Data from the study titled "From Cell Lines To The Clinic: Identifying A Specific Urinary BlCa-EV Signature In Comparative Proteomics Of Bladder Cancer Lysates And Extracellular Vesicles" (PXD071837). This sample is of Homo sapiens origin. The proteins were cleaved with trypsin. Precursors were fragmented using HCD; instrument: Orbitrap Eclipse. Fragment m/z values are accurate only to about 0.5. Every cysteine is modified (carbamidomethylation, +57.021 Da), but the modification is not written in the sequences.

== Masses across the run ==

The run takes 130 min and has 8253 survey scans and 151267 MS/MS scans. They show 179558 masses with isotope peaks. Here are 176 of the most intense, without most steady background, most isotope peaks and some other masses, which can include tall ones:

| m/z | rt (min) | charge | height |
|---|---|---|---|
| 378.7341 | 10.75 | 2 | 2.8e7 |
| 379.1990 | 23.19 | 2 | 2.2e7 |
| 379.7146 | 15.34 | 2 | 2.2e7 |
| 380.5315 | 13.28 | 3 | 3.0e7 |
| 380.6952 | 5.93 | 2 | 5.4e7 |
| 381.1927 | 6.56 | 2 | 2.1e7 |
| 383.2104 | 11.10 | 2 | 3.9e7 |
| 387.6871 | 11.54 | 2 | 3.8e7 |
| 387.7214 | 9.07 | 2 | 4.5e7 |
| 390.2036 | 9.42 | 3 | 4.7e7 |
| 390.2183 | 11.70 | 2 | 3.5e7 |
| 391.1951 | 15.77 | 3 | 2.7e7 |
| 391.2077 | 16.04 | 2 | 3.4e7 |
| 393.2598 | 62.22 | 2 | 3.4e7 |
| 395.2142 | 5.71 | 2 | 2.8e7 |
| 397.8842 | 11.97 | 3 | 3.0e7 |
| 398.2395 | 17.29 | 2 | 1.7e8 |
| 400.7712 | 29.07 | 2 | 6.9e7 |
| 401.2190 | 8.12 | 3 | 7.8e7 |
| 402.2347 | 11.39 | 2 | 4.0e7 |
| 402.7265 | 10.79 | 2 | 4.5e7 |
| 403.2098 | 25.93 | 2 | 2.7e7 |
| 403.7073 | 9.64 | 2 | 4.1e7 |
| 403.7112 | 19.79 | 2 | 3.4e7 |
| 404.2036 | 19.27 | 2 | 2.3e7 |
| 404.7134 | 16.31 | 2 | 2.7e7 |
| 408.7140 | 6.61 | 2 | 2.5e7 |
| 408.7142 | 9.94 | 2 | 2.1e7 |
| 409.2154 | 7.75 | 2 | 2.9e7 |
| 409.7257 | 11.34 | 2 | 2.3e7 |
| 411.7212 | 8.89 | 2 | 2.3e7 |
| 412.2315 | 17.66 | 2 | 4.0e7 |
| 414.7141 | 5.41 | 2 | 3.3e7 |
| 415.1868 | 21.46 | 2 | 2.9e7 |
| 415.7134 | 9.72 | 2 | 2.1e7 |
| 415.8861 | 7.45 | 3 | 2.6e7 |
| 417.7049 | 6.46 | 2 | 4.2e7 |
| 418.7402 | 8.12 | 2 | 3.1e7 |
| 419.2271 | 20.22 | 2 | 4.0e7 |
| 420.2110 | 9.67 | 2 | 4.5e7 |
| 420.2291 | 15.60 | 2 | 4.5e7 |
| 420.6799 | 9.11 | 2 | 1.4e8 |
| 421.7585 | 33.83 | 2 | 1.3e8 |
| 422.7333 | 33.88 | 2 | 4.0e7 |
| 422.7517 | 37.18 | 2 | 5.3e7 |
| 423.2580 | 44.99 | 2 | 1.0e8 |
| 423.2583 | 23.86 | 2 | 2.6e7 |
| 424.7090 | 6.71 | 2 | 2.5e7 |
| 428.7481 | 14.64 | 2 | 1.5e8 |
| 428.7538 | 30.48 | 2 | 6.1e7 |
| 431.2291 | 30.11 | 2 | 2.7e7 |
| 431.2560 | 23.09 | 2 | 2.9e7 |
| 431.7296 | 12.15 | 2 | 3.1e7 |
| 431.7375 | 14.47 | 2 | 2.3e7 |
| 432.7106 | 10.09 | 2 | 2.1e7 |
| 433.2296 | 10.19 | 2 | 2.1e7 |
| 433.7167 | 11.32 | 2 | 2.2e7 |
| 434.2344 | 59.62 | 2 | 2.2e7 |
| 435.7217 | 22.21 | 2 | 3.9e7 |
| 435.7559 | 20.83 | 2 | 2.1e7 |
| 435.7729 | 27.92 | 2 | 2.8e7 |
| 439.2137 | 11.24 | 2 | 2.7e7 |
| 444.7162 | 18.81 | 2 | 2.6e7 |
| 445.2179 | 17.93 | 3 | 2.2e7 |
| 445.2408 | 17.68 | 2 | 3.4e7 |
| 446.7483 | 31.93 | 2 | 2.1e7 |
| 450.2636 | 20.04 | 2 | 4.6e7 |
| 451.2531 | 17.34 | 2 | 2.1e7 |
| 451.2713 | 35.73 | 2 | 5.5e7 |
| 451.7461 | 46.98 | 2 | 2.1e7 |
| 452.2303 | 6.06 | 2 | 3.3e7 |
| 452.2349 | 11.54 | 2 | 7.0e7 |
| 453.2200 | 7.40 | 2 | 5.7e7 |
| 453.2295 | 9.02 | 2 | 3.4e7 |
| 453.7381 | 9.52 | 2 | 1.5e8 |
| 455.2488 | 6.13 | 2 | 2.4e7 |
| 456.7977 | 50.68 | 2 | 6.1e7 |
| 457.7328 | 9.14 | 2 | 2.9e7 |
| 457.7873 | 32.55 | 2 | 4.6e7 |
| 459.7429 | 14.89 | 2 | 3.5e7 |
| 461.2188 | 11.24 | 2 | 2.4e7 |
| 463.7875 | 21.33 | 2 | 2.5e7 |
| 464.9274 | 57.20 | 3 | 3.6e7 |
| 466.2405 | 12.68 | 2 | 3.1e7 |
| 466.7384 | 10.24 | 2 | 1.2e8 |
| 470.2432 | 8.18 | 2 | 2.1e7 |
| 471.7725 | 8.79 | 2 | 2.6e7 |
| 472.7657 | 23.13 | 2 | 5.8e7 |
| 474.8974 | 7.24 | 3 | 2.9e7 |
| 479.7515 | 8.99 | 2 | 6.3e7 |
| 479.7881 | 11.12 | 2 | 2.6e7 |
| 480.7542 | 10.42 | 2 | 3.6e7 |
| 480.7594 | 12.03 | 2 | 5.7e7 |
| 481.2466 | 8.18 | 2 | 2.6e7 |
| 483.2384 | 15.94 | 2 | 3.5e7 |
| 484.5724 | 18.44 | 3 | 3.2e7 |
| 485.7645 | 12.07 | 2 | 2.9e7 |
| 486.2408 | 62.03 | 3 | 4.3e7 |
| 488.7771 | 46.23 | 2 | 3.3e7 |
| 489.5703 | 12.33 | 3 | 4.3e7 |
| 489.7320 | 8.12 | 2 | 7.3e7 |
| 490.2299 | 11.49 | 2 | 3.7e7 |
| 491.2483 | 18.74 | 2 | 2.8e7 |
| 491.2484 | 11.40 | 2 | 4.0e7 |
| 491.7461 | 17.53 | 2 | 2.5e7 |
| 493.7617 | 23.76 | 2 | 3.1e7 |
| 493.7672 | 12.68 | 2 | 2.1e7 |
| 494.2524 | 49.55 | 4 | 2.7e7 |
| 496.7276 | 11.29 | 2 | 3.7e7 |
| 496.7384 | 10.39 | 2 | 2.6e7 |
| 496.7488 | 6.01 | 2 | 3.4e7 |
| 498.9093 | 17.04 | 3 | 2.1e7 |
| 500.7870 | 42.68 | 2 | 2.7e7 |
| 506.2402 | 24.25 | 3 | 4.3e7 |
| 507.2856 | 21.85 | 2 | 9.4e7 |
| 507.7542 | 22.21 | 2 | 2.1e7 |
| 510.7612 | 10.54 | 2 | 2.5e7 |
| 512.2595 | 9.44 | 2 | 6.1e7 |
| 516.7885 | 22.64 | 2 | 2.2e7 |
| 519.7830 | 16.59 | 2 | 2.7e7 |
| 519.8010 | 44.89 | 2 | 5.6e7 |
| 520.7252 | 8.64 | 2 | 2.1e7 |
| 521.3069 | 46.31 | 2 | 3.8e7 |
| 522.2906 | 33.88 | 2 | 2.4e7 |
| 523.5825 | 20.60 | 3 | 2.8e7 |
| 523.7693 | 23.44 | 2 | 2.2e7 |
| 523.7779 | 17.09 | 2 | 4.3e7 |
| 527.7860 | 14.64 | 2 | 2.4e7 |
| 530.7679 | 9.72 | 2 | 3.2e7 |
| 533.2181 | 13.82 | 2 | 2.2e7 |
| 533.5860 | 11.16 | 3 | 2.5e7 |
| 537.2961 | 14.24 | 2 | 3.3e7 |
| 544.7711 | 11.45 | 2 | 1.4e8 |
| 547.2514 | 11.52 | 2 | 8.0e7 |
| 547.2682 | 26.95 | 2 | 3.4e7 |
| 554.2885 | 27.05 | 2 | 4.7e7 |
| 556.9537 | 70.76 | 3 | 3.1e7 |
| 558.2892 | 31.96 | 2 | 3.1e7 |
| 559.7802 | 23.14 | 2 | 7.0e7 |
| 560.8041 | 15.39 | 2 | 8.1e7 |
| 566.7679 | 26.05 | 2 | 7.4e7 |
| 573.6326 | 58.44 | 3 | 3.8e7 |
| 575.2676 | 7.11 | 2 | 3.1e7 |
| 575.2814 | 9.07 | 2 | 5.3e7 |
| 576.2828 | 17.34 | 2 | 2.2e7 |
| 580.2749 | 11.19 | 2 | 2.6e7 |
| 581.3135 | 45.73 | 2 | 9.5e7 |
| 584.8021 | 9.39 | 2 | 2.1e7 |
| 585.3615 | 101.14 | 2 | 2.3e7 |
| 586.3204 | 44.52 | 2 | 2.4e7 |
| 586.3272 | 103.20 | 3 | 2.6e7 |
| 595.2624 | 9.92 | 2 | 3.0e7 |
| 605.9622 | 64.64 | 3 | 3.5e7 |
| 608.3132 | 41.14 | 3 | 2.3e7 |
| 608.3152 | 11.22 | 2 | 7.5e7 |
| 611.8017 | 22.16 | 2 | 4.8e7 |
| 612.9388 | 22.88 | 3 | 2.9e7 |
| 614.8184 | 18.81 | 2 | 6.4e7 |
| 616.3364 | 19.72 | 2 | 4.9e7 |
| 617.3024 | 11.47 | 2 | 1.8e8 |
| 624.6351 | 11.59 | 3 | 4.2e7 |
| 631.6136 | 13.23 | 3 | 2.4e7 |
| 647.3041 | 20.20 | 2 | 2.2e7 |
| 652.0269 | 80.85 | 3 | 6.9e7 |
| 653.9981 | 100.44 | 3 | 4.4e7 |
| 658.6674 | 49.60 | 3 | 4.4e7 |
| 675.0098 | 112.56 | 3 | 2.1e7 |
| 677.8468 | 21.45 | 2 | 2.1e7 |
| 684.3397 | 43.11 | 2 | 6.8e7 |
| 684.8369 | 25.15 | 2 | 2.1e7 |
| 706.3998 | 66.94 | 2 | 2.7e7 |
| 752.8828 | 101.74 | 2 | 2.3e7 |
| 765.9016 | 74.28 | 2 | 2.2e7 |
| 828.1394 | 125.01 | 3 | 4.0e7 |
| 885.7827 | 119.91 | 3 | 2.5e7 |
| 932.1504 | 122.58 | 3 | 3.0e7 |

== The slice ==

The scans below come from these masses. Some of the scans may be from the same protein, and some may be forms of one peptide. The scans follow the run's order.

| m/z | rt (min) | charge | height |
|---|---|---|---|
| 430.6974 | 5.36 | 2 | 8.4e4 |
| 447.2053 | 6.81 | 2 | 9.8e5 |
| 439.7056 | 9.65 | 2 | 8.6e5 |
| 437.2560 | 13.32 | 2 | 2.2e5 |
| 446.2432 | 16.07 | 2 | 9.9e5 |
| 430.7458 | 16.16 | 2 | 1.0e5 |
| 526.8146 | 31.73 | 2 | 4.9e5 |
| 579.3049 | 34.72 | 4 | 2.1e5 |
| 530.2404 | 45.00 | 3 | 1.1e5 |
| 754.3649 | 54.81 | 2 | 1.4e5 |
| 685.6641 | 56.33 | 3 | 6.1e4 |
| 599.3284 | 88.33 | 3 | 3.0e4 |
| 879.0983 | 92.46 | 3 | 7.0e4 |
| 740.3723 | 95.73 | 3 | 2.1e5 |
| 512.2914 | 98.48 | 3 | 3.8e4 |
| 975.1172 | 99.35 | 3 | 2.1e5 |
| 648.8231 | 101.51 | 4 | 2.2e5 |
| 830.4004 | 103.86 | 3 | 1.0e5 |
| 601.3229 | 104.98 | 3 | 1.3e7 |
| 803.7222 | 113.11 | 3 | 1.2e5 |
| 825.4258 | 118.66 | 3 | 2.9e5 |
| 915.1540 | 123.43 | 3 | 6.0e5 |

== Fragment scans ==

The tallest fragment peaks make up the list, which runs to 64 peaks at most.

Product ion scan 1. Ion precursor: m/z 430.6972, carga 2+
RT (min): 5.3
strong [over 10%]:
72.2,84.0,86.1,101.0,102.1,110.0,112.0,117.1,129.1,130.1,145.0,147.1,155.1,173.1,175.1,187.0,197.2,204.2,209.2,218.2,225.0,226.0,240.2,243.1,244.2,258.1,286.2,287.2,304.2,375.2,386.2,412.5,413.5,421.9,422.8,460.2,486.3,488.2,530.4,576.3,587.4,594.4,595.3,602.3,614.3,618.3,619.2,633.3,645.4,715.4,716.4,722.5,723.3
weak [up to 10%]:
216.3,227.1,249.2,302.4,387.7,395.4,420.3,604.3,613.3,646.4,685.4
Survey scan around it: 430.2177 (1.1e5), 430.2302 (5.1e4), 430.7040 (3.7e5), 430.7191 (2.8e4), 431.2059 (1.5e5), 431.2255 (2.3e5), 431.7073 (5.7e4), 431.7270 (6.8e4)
Peaks accounted for:
101.0	a1
175.1	y1
225.0	b2-H2O
226.0	b2-NH3
243.1	b2
304.2	y2
375.2	y3
421.9	precursor-H2O²⁺
486.3	b4 or y4-H2O
618.3	y5
619.2	y5 isotope
First choice: QNNEAER
Reliability: probable

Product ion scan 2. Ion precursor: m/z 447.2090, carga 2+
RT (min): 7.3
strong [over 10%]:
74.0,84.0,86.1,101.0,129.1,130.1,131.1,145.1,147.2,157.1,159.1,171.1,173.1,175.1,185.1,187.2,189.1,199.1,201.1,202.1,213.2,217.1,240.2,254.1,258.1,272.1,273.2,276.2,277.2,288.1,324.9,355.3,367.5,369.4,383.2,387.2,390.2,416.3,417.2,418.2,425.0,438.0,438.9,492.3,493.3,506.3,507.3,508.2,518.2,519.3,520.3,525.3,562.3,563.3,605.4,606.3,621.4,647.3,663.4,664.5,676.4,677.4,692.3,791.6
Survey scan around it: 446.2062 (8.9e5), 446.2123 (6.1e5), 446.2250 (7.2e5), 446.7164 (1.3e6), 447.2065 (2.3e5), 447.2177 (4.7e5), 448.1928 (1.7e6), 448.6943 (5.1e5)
Peaks accounted for: none made
First choice: not identified

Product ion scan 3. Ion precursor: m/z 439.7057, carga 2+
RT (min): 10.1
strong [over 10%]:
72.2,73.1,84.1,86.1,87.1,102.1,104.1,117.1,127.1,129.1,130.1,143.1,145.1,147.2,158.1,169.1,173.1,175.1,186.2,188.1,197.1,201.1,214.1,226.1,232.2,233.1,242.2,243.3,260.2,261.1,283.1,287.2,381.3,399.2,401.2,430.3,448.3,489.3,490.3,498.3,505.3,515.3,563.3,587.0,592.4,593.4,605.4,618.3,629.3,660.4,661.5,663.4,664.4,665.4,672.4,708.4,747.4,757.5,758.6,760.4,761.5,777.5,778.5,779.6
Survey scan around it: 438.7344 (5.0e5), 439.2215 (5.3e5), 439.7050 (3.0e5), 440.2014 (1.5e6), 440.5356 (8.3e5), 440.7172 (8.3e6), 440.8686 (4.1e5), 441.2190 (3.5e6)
Peaks accounted for:
86.1	imm(L/I)
129.1	y1-H2O
147.2	y1
214.1	b2-H2O
232.2	b2
448.3	b4
505.3	b5
618.3	b6
First choice: ACDTGLNK
Reliability: likely

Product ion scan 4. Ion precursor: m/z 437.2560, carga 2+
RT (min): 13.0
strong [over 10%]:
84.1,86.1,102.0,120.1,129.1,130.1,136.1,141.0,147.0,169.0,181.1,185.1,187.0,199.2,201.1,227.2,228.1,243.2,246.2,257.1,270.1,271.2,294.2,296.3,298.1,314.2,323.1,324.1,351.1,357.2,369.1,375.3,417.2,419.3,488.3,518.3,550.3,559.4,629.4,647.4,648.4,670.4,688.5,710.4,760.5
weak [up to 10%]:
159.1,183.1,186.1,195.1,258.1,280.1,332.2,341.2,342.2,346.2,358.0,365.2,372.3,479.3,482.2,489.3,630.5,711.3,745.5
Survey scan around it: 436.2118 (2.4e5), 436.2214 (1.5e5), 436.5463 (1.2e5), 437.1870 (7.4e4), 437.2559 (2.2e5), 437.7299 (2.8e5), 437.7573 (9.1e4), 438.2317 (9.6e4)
Peaks accounted for:
86.1	imm(L/I)
129.1	b2
147.0	y1
228.1	y2-H2O
246.2	y2
257.1	b3
375.3	y3
482.2	b5-NH3
488.3	y4
489.3	y4 isotope
710.4	b7-NH3
711.3	b7-NH3 isotope
745.5	y6
First choice: AGKELEVK
Reliability: probable

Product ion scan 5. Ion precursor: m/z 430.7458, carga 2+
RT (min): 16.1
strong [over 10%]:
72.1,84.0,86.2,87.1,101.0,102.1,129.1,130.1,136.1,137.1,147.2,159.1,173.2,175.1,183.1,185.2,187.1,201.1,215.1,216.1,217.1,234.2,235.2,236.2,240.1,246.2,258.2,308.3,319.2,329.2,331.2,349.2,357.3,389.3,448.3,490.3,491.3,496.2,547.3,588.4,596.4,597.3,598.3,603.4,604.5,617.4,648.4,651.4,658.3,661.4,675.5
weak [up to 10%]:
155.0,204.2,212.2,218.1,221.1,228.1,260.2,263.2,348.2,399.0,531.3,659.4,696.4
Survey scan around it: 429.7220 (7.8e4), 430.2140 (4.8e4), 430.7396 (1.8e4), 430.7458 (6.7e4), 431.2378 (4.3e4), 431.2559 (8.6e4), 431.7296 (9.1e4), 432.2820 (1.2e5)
Peaks accounted for:
86.2	imm(L/I)
102.1	a1
129.1	y1-H2O
147.2	y1
204.2	y2
240.1	b2-H2O
258.2	b2
389.3	y4
490.3	y5
491.3	y5 isotope
603.4	y6
604.5	y6 isotope
696.4	b7-H2O
First choice: EQLTGKGK
Reliability: probable

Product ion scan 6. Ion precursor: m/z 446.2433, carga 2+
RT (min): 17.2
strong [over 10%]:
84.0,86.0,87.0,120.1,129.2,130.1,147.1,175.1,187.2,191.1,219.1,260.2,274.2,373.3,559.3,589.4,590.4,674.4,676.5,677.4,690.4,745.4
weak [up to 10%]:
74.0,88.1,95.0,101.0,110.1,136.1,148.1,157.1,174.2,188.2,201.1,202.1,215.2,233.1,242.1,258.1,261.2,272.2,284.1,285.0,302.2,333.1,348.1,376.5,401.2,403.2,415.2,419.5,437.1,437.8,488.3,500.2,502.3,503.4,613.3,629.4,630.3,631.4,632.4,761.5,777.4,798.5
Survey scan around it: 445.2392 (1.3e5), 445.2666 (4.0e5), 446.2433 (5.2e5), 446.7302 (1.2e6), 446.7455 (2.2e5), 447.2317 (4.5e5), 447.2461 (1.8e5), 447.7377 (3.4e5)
Peaks accounted for:
86.0	imm(L/I)
129.2	y1-H2O
147.1	y1
174.2	a2
202.1	b2
260.2	y2
373.3	y3
488.3	y4
589.4	y5
690.4	y6
745.4	b7
777.4	y7
First choice: NSTTDILK
Reliability: confident

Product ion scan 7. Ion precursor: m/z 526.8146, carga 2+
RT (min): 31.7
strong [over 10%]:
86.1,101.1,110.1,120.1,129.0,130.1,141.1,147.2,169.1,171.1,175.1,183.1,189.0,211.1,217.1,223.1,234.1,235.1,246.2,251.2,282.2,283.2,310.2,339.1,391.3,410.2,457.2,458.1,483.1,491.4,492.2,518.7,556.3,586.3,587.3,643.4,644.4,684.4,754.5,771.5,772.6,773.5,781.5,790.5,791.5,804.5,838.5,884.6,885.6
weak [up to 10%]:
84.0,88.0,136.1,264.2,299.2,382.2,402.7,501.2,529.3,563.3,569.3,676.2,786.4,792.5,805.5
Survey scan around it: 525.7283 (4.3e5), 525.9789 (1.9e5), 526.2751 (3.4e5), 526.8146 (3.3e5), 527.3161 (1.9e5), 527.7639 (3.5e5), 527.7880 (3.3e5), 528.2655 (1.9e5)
Peaks accounted for:
84.0	a1
86.1	imm(L/I)
141.1	a2
169.1	b2
175.1	y1
264.2	b3-H2O
282.2	b3
410.2	b4
529.3	y4
643.4	y5
644.4	y5 isotope
754.5	y6-NH3
771.5	y6
772.6	y6 isotope
884.6	y7
885.6	y7 isotope
First choice: [-17.0265]-QGIQNLLKR
Reliability: probable

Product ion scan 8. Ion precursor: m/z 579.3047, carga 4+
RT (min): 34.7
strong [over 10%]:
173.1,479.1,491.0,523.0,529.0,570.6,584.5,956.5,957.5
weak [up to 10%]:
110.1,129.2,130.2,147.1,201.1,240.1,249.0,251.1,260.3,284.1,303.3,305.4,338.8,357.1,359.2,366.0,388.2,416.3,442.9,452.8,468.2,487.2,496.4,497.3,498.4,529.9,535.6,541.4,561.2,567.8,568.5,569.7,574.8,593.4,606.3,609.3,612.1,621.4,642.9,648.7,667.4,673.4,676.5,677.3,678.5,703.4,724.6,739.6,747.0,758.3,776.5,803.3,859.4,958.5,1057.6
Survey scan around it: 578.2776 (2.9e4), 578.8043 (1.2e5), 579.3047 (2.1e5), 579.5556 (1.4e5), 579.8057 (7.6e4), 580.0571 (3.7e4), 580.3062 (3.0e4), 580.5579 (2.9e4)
Peaks accounted for:
129.2	y1-H2O or b2²⁺
147.1	y1
260.3	y2
359.2	y3
416.3	y4
479.1	b8²⁺
956.5	b8
First choice: QQNENVSRAVCALLNSGGGVIK
Reliability: confident

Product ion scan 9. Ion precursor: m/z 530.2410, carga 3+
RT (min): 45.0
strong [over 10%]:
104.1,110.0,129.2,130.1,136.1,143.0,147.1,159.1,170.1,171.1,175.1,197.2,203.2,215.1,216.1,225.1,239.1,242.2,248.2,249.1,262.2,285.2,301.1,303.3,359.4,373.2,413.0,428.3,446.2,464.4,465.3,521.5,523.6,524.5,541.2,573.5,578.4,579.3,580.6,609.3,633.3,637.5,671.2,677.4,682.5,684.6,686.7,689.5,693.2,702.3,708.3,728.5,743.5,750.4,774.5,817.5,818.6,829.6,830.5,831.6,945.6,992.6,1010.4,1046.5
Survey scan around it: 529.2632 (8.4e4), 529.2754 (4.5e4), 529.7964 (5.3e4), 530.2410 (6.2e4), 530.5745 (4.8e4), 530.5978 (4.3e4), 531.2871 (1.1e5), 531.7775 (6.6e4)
Peaks accounted for:
104.1	imm(M)
110.0	imm(H)
129.2	y1-H2O
147.1	y1
159.1	imm(W)
197.2	y3²⁺
262.2	y2
523.6	y9²⁺
541.2	b9²⁺
580.6	y10²⁺
609.3	y5
637.5	y11²⁺
702.3	y12²⁺
708.3	y6
1046.5	y9
First choice: WENLSNHVTDMDK
Reliability: confident

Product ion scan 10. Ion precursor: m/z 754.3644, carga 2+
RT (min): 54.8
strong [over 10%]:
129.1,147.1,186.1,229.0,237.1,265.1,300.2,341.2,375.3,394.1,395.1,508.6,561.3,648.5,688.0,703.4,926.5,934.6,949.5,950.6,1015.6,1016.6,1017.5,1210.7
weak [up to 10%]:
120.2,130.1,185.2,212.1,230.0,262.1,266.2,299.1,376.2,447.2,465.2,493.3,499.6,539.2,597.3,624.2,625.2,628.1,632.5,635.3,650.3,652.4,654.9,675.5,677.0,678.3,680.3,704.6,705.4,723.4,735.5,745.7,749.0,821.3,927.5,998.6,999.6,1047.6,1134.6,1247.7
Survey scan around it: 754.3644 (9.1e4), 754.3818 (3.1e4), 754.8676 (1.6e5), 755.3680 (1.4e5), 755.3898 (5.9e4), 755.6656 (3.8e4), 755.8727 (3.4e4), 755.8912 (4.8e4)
Peaks accounted for:
237.1	a2
265.1	b2
394.1	b3
395.1	b3 isotope
465.2	a4
493.3	y4 or b4
703.4	y6
704.6	y6 isotope
1015.6	y9
1016.6	y9 isotope
First choice: TYEVPNTPLCSAR
Reliability: confident

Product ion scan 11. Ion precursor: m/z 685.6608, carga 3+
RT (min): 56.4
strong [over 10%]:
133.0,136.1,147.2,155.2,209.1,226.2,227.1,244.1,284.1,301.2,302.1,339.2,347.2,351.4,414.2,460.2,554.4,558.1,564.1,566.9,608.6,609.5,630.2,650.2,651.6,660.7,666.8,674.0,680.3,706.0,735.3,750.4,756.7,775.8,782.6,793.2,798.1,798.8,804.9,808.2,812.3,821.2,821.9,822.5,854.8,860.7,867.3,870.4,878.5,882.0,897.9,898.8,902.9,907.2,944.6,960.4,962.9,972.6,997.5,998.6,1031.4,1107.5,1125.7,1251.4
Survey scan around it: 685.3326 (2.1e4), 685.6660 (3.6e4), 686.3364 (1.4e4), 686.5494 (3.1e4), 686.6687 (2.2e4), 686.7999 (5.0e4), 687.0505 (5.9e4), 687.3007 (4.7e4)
Peaks accounted for:
147.2	y1
226.2	b2-H2O
244.1	b2
284.1	b3-NH3
301.2	b3
347.2	y3
414.2	b4
460.2	y4
735.3	y14²⁺
793.2	y15²⁺
798.8	b16²⁺
812.3	b9-NH3 or y16-H2O²⁺
821.2	y16²⁺
854.8	b17²⁺
860.7	y8
898.8	b18²⁺
997.5	y9
998.6	y9 isotope
1125.7	y10
First choice: DQGLGDN[+0.9840]GATQHEAEALSLK
Reliability: probable

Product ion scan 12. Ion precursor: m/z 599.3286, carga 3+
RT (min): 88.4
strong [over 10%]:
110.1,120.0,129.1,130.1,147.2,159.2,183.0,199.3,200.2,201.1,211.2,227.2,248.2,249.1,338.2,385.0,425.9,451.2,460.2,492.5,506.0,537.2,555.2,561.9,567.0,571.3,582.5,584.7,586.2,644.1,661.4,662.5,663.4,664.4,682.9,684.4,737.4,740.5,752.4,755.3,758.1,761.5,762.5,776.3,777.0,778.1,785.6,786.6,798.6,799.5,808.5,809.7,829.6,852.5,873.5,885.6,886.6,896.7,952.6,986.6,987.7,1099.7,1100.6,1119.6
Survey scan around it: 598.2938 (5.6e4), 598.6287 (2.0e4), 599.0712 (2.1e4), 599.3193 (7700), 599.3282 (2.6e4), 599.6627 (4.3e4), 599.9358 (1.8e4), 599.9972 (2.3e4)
Peaks accounted for:
110.1	imm(H)
199.3	a2
227.2	b2
338.2	y2
661.4	y5
785.6	y14²⁺
798.6	y6
799.5	y6 isotope
885.6	y7
886.6	y7 isotope
1099.7	y9
First choice: ILGADNIDVSHPIIYR
Reliability: confident

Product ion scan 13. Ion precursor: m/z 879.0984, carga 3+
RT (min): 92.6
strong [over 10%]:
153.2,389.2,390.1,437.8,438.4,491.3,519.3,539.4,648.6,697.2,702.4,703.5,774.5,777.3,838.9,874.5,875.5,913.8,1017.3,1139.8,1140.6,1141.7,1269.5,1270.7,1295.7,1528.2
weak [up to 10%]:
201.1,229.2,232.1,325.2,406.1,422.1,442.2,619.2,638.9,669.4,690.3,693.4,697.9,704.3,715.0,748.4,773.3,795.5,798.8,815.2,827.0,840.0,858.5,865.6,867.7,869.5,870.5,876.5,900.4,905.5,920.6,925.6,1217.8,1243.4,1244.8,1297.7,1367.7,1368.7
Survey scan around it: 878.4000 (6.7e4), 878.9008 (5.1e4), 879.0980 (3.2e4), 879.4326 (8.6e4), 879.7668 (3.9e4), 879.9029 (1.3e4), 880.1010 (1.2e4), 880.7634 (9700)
Peaks accounted for:
389.2	y7²⁺
437.8	y8²⁺
648.6	y13²⁺
669.4	b7-H2O
697.2	y14²⁺
774.5	b8
777.3	y7
838.9	y17²⁺
874.5	y8
1017.3	b10
1243.4	b12
1244.8	y25-H2O²⁺
1295.7	y13
First choice: ETIQGTGSWGPEPPGPGIPPAYSSPR
Reliability: probable

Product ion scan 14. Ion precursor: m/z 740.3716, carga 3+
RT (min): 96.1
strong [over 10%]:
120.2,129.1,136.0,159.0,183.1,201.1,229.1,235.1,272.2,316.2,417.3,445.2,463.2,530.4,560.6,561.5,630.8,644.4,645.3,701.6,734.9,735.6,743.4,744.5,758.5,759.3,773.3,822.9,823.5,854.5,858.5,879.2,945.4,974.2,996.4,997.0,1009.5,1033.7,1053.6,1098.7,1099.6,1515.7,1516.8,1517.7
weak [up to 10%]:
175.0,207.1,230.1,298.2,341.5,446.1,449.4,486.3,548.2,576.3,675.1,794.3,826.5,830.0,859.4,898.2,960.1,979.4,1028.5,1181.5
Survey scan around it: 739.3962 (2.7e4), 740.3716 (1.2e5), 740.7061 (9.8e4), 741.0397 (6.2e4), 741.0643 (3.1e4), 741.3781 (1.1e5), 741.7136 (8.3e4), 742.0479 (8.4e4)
Peaks accounted for:
175.0	y1
201.1	a2
229.1	b2
298.2	b3-H2O
316.2	b3
417.3	y3
445.2	b4-H2O
463.2	b4
530.4	y4
576.3	b5
644.4	y5
645.3	y5 isotope
743.4	y6
758.5	y13²⁺
822.9	y14²⁺
858.5	y7
859.4	y7 isotope
879.2	y15²⁺
945.4	y8
996.4	y17²⁺
1009.5	b9-H2O
1053.6	y18²⁺
1515.7	y13
1516.8	y13 isotope
First choice: LDSFIKPPECSSDVNLELR
Reliability: confident

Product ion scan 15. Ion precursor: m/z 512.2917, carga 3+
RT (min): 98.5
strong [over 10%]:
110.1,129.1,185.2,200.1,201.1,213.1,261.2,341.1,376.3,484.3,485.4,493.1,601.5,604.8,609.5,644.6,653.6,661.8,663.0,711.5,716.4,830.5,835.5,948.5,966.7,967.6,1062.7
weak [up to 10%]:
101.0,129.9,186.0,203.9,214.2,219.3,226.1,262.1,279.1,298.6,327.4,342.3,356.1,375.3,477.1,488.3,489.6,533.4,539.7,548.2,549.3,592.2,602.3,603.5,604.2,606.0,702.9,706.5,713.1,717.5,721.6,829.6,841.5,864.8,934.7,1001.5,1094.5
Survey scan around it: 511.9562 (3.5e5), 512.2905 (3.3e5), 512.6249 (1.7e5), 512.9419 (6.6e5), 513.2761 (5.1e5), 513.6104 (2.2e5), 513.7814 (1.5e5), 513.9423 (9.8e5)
Peaks accounted for:
110.1	imm(H)
129.1	y1-H2O
185.2	a2
213.1	b2
261.2	y2
327.4	b3
376.3	y3
484.3	y8²⁺
604.8	y10²⁺
661.8	y11²⁺
711.5	y12²⁺
830.5	y7
967.6	y8
First choice: LVNLQHLDLLN[+0.9840]NK
Reliability: unlikely
Other possibilities: LVNLQ[+0.9840]HLDLLNNK, unlikely; LVN[+0.9840]LQHLDLLNNK, unlikely; LVNLQHLDLLNN[+0.9840]K, unlikely
These differ only in where the modification sits.

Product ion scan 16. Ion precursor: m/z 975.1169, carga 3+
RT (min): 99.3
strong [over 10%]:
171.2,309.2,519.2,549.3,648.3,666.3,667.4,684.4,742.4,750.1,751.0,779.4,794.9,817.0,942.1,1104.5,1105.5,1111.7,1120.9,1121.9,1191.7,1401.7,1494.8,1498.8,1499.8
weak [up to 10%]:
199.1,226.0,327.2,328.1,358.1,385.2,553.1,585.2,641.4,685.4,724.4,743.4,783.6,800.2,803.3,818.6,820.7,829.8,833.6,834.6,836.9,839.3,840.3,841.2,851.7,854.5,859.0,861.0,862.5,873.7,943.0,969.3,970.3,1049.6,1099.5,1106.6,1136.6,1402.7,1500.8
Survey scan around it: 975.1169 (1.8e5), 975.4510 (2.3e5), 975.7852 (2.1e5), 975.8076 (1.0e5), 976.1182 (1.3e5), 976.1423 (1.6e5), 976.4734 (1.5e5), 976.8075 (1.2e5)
Peaks accounted for:
328.1	a3
519.2	y4
585.2	b5
648.3	y5
666.3	b6-H2O
667.4	b6-H2O isotope
684.4	b6
685.4	b6 isotope
750.1	y13²⁺
779.4	y6
942.1	y17²⁺
969.3	precursor-H2O³⁺
1104.5	y9
1105.5	y9 isotope
1111.7	y20-H2O²⁺
1120.9	y20²⁺
1191.7	y10
1401.7	y12
1402.7	y12 isotope
1498.8	y13
First choice: EEPQTVPEMPGETPPLSPIDMESQER
Reliability: probable

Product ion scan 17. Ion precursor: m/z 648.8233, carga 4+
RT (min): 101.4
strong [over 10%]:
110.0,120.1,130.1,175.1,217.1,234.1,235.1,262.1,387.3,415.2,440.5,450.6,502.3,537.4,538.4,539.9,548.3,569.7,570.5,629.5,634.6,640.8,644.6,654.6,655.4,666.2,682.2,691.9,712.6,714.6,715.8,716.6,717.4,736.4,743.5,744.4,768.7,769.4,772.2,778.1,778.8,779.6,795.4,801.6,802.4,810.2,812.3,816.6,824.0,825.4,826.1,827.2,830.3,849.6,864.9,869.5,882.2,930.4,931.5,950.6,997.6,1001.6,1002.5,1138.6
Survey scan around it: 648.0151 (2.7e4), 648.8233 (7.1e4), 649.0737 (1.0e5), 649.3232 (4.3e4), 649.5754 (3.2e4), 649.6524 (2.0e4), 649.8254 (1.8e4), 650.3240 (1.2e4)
Peaks accounted for:
110.0	imm(H)
120.1	imm(F)
175.1	y1
234.1	a2
262.1	b2
387.3	y3
502.3	y4
569.7	y10²⁺
644.6	precursor-H2O⁴⁺
712.6	y13²⁺
714.6	y6
744.4	y21³⁺
778.1	y22³⁺
801.6	y7
802.4	y7 isotope
812.3	b8-H2O
816.6	y15-H2O²⁺
825.4	y15²⁺
830.3	b8
882.2	y16²⁺
930.4	y8
931.5	y8 isotope
950.6	y17²⁺
1001.6	y9
1002.5	y9 isotope
1138.6	y10
First choice: NFTSAGDHIIIDGLHAESPDDLVR
Reliability: confident

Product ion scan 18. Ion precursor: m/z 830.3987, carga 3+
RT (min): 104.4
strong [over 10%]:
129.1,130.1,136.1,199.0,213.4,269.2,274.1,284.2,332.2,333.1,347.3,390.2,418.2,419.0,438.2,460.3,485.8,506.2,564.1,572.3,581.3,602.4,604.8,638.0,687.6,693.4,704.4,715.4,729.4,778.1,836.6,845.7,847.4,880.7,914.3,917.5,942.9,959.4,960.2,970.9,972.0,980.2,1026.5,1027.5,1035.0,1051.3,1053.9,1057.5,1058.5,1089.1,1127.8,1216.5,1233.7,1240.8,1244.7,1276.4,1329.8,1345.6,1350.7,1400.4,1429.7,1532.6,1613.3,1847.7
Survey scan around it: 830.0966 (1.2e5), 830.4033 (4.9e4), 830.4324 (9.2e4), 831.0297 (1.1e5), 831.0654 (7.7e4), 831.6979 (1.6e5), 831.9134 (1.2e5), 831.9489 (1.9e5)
Peaks accounted for: none made
First choice: unknown

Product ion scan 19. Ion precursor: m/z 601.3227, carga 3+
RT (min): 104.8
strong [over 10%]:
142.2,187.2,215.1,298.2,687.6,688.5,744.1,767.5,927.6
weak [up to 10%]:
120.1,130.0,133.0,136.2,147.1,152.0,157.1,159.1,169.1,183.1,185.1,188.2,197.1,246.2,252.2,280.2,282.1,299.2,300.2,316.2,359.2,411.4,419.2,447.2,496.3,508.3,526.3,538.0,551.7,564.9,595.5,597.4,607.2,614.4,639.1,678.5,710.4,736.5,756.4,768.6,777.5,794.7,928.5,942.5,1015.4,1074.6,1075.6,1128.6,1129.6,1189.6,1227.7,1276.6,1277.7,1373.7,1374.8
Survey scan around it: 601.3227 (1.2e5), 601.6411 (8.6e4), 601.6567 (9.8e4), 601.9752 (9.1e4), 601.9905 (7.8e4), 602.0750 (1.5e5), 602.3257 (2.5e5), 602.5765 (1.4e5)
Peaks accounted for:
120.1	imm(F)
130.0	y1-NH3
147.1	y1
187.2	a2
197.1	b2-H2O
215.1	b2
246.2	y2
298.2	b3-H2O
316.2	b3
359.2	y3
496.3	y4
508.3	b5-H2O
526.3	b5
597.4	y5
639.1	y11²⁺
678.5	y12-H2O²⁺
687.6	y12²⁺
744.1	y13²⁺
767.5	y7
768.6	y7 isotope
927.6	y8
928.5	y8 isotope
1074.6	y9
1189.6	y10
1276.6	y11
1277.7	y11 isotope
1373.7	y12
1374.8	y12 isotope
First choice: LTTLPSDFCGLTHLVK
Reliability: confident

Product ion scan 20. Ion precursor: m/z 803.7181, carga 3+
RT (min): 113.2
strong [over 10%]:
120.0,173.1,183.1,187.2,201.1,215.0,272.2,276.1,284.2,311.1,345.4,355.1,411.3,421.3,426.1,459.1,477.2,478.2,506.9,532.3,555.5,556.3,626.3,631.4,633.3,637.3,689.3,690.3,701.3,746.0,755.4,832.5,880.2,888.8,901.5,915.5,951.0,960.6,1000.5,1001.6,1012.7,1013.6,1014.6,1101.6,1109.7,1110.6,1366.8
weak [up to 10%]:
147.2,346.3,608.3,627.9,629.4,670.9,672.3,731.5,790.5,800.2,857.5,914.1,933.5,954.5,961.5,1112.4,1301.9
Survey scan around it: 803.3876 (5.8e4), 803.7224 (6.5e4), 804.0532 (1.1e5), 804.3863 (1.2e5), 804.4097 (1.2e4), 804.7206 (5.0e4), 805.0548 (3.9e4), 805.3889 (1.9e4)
Peaks accounted for:
120.0	imm(F)
147.2	y1
187.2	a2 or b4²⁺
215.0	b2
284.2	b3-H2O
355.1	b4-H2O
626.3	y10²⁺
633.3	b6
731.5	y6
832.5	y7
954.5	b17²⁺
960.6	y8
961.5	y8 isotope
1366.8	y11
First choice: DVSALFPDVVN[+0.9840]CMQTDNLELK
Reliability: likely

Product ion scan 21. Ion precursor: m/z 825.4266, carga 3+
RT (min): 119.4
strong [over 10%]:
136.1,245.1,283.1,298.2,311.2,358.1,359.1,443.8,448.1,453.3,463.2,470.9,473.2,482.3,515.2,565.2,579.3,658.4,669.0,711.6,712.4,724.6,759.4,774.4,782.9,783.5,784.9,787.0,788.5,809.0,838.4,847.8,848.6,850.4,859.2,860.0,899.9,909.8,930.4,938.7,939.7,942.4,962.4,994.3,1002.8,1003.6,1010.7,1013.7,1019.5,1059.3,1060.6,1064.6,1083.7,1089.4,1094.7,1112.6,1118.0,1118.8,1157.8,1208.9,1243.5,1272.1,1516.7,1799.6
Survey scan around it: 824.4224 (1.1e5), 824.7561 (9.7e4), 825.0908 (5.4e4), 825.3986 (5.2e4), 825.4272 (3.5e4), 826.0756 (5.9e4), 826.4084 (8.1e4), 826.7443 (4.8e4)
Peaks accounted for:
245.1	b2
358.1	b3
359.1	b3 isotope
448.1	y4
453.3	b4-H2O
669.0	y17³⁺
759.4	b6
782.9	y20³⁺
809.0	y14²⁺
938.7	y16²⁺
942.4	b8-NH3
1002.8	y17²⁺
1059.3	y18²⁺
1118.8	y10
First choice: EDLIQCVTQLRPIMESLETAK
Reliability: probable

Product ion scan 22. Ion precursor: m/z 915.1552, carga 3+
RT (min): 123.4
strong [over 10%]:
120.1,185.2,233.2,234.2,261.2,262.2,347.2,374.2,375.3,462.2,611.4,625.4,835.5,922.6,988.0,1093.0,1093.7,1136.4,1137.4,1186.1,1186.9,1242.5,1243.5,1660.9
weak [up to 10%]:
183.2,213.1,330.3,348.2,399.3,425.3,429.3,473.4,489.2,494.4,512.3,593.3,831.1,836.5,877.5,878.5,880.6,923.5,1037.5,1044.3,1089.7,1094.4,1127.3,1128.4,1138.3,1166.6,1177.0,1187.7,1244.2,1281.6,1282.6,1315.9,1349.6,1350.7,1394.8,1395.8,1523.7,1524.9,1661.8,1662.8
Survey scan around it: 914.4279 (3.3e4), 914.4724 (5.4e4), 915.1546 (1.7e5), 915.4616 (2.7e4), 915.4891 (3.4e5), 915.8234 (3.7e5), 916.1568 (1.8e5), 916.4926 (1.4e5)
Peaks accounted for:
120.1	imm(F)
233.2	a2
234.2	y2
261.2	b2
330.3	y3-NH3
347.2	y3
374.2	b3
375.3	b3 isotope
462.2	y4
473.4	b4
625.4	y5
831.1	y14²⁺
835.5	y7
836.5	y7 isotope
877.5	y23³⁺
880.6	y15²⁺
922.6	y8
923.5	y8 isotope
1037.5	y9
1044.3	y18²⁺
1093.0	y19²⁺
1127.3	y20-H2O²⁺
1136.4	y20²⁺
1166.6	y10
1242.5	y22²⁺
1281.6	y11
1282.6	y11 isotope
1315.9	y23²⁺
1394.8	y12
1395.8	y12 isotope
1523.7	y13
1524.9	y13 isotope
1660.9	y14
1661.8	y14 isotope
First choice: IFLVSPITIVHEIDEDSPLYDLSK
Reliability: confident

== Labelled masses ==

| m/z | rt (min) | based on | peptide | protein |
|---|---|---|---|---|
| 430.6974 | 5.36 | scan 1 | QNNEAER | GFM2 |
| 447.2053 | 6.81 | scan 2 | no label | - |
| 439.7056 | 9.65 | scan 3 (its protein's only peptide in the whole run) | ACDTGLNK (uncertain) | ASB3, if the peptide is right (rests on one peptide) |
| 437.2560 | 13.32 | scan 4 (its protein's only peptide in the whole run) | AGKELEVK | CFAP157 (rests on one peptide) |
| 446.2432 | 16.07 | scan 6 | NSTTDILK | MIPEP |
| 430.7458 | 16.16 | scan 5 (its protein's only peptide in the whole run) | EQLTGKGK | KIF13B (rests on one peptide) |
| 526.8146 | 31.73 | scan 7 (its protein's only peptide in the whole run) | [-17.0265]-QGIQNLLKR | OR56A4 (rests on one peptide) |
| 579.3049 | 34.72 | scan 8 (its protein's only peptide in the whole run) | QQNENVSRAVCALLNSGGGVIK | SLFN12L (rests on one peptide) |
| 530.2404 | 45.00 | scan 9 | WENLSNHVTDMDK | SYNE2 |
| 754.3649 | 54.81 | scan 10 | TYEVPNTPLCSAR | KCNJ2 |
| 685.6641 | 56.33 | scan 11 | DQGLGDN[+0.9840]GATQHEAEALSLK | SYNE2 |
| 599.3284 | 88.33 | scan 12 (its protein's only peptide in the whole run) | ILGADNIDVSHPIIYR | FEM1B (rests on one peptide) |
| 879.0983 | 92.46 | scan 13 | ETIQGTGSWGPEPPGPGIPPAYSSPR | SENP3 |
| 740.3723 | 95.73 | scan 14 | LDSFIKPPECSSDVNLELR | CAMLG |
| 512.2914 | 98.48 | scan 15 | LVNLQHLDLLN[+0.9840]NK (only a guess) | LRRC59, if the peptide is right |
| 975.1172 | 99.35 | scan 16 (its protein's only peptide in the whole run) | EEPQTVPEMPGETPPLSPIDMESQER | JUN (rests on one peptide) |
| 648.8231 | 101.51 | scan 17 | NFTSAGDHIIIDGLHAESPDDLVR | MIPEP |
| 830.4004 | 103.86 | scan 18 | no label | - |
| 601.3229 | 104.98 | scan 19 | LTTLPSDFCGLTHLVK | LRRC59 |
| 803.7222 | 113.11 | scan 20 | DVSALFPDVVN[+0.9840]CMQTDNLELK (uncertain) | AP1B1, if the peptide is right |
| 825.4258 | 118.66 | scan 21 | EDLIQCVTQLRPIMESLETAK | ZBTB40 |
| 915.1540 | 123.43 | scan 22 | IFLVSPITIVHEIDEDSPLYDLSK | KCNJ2 |

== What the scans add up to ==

- Scans 6 and 17: 2 peptides of Mitochondrial intermediate peptidase (MIPEP, Q99797). These scans cover residues 241-264 and 594-601 of its 713 residues.
- Scans 9 and 11: 2 peptides of Nesprin-2 (SYNE2, Q8WXH0). These scans cover residues 2581-2593 and 4299-4318 of its 6885 residues.
- Scans 10 and 22: 2 peptides of Inward rectifier potassium channel 2 (KCNJ2, P63252). These scans cover residues 261-284 and 347-359 of its 427 residues.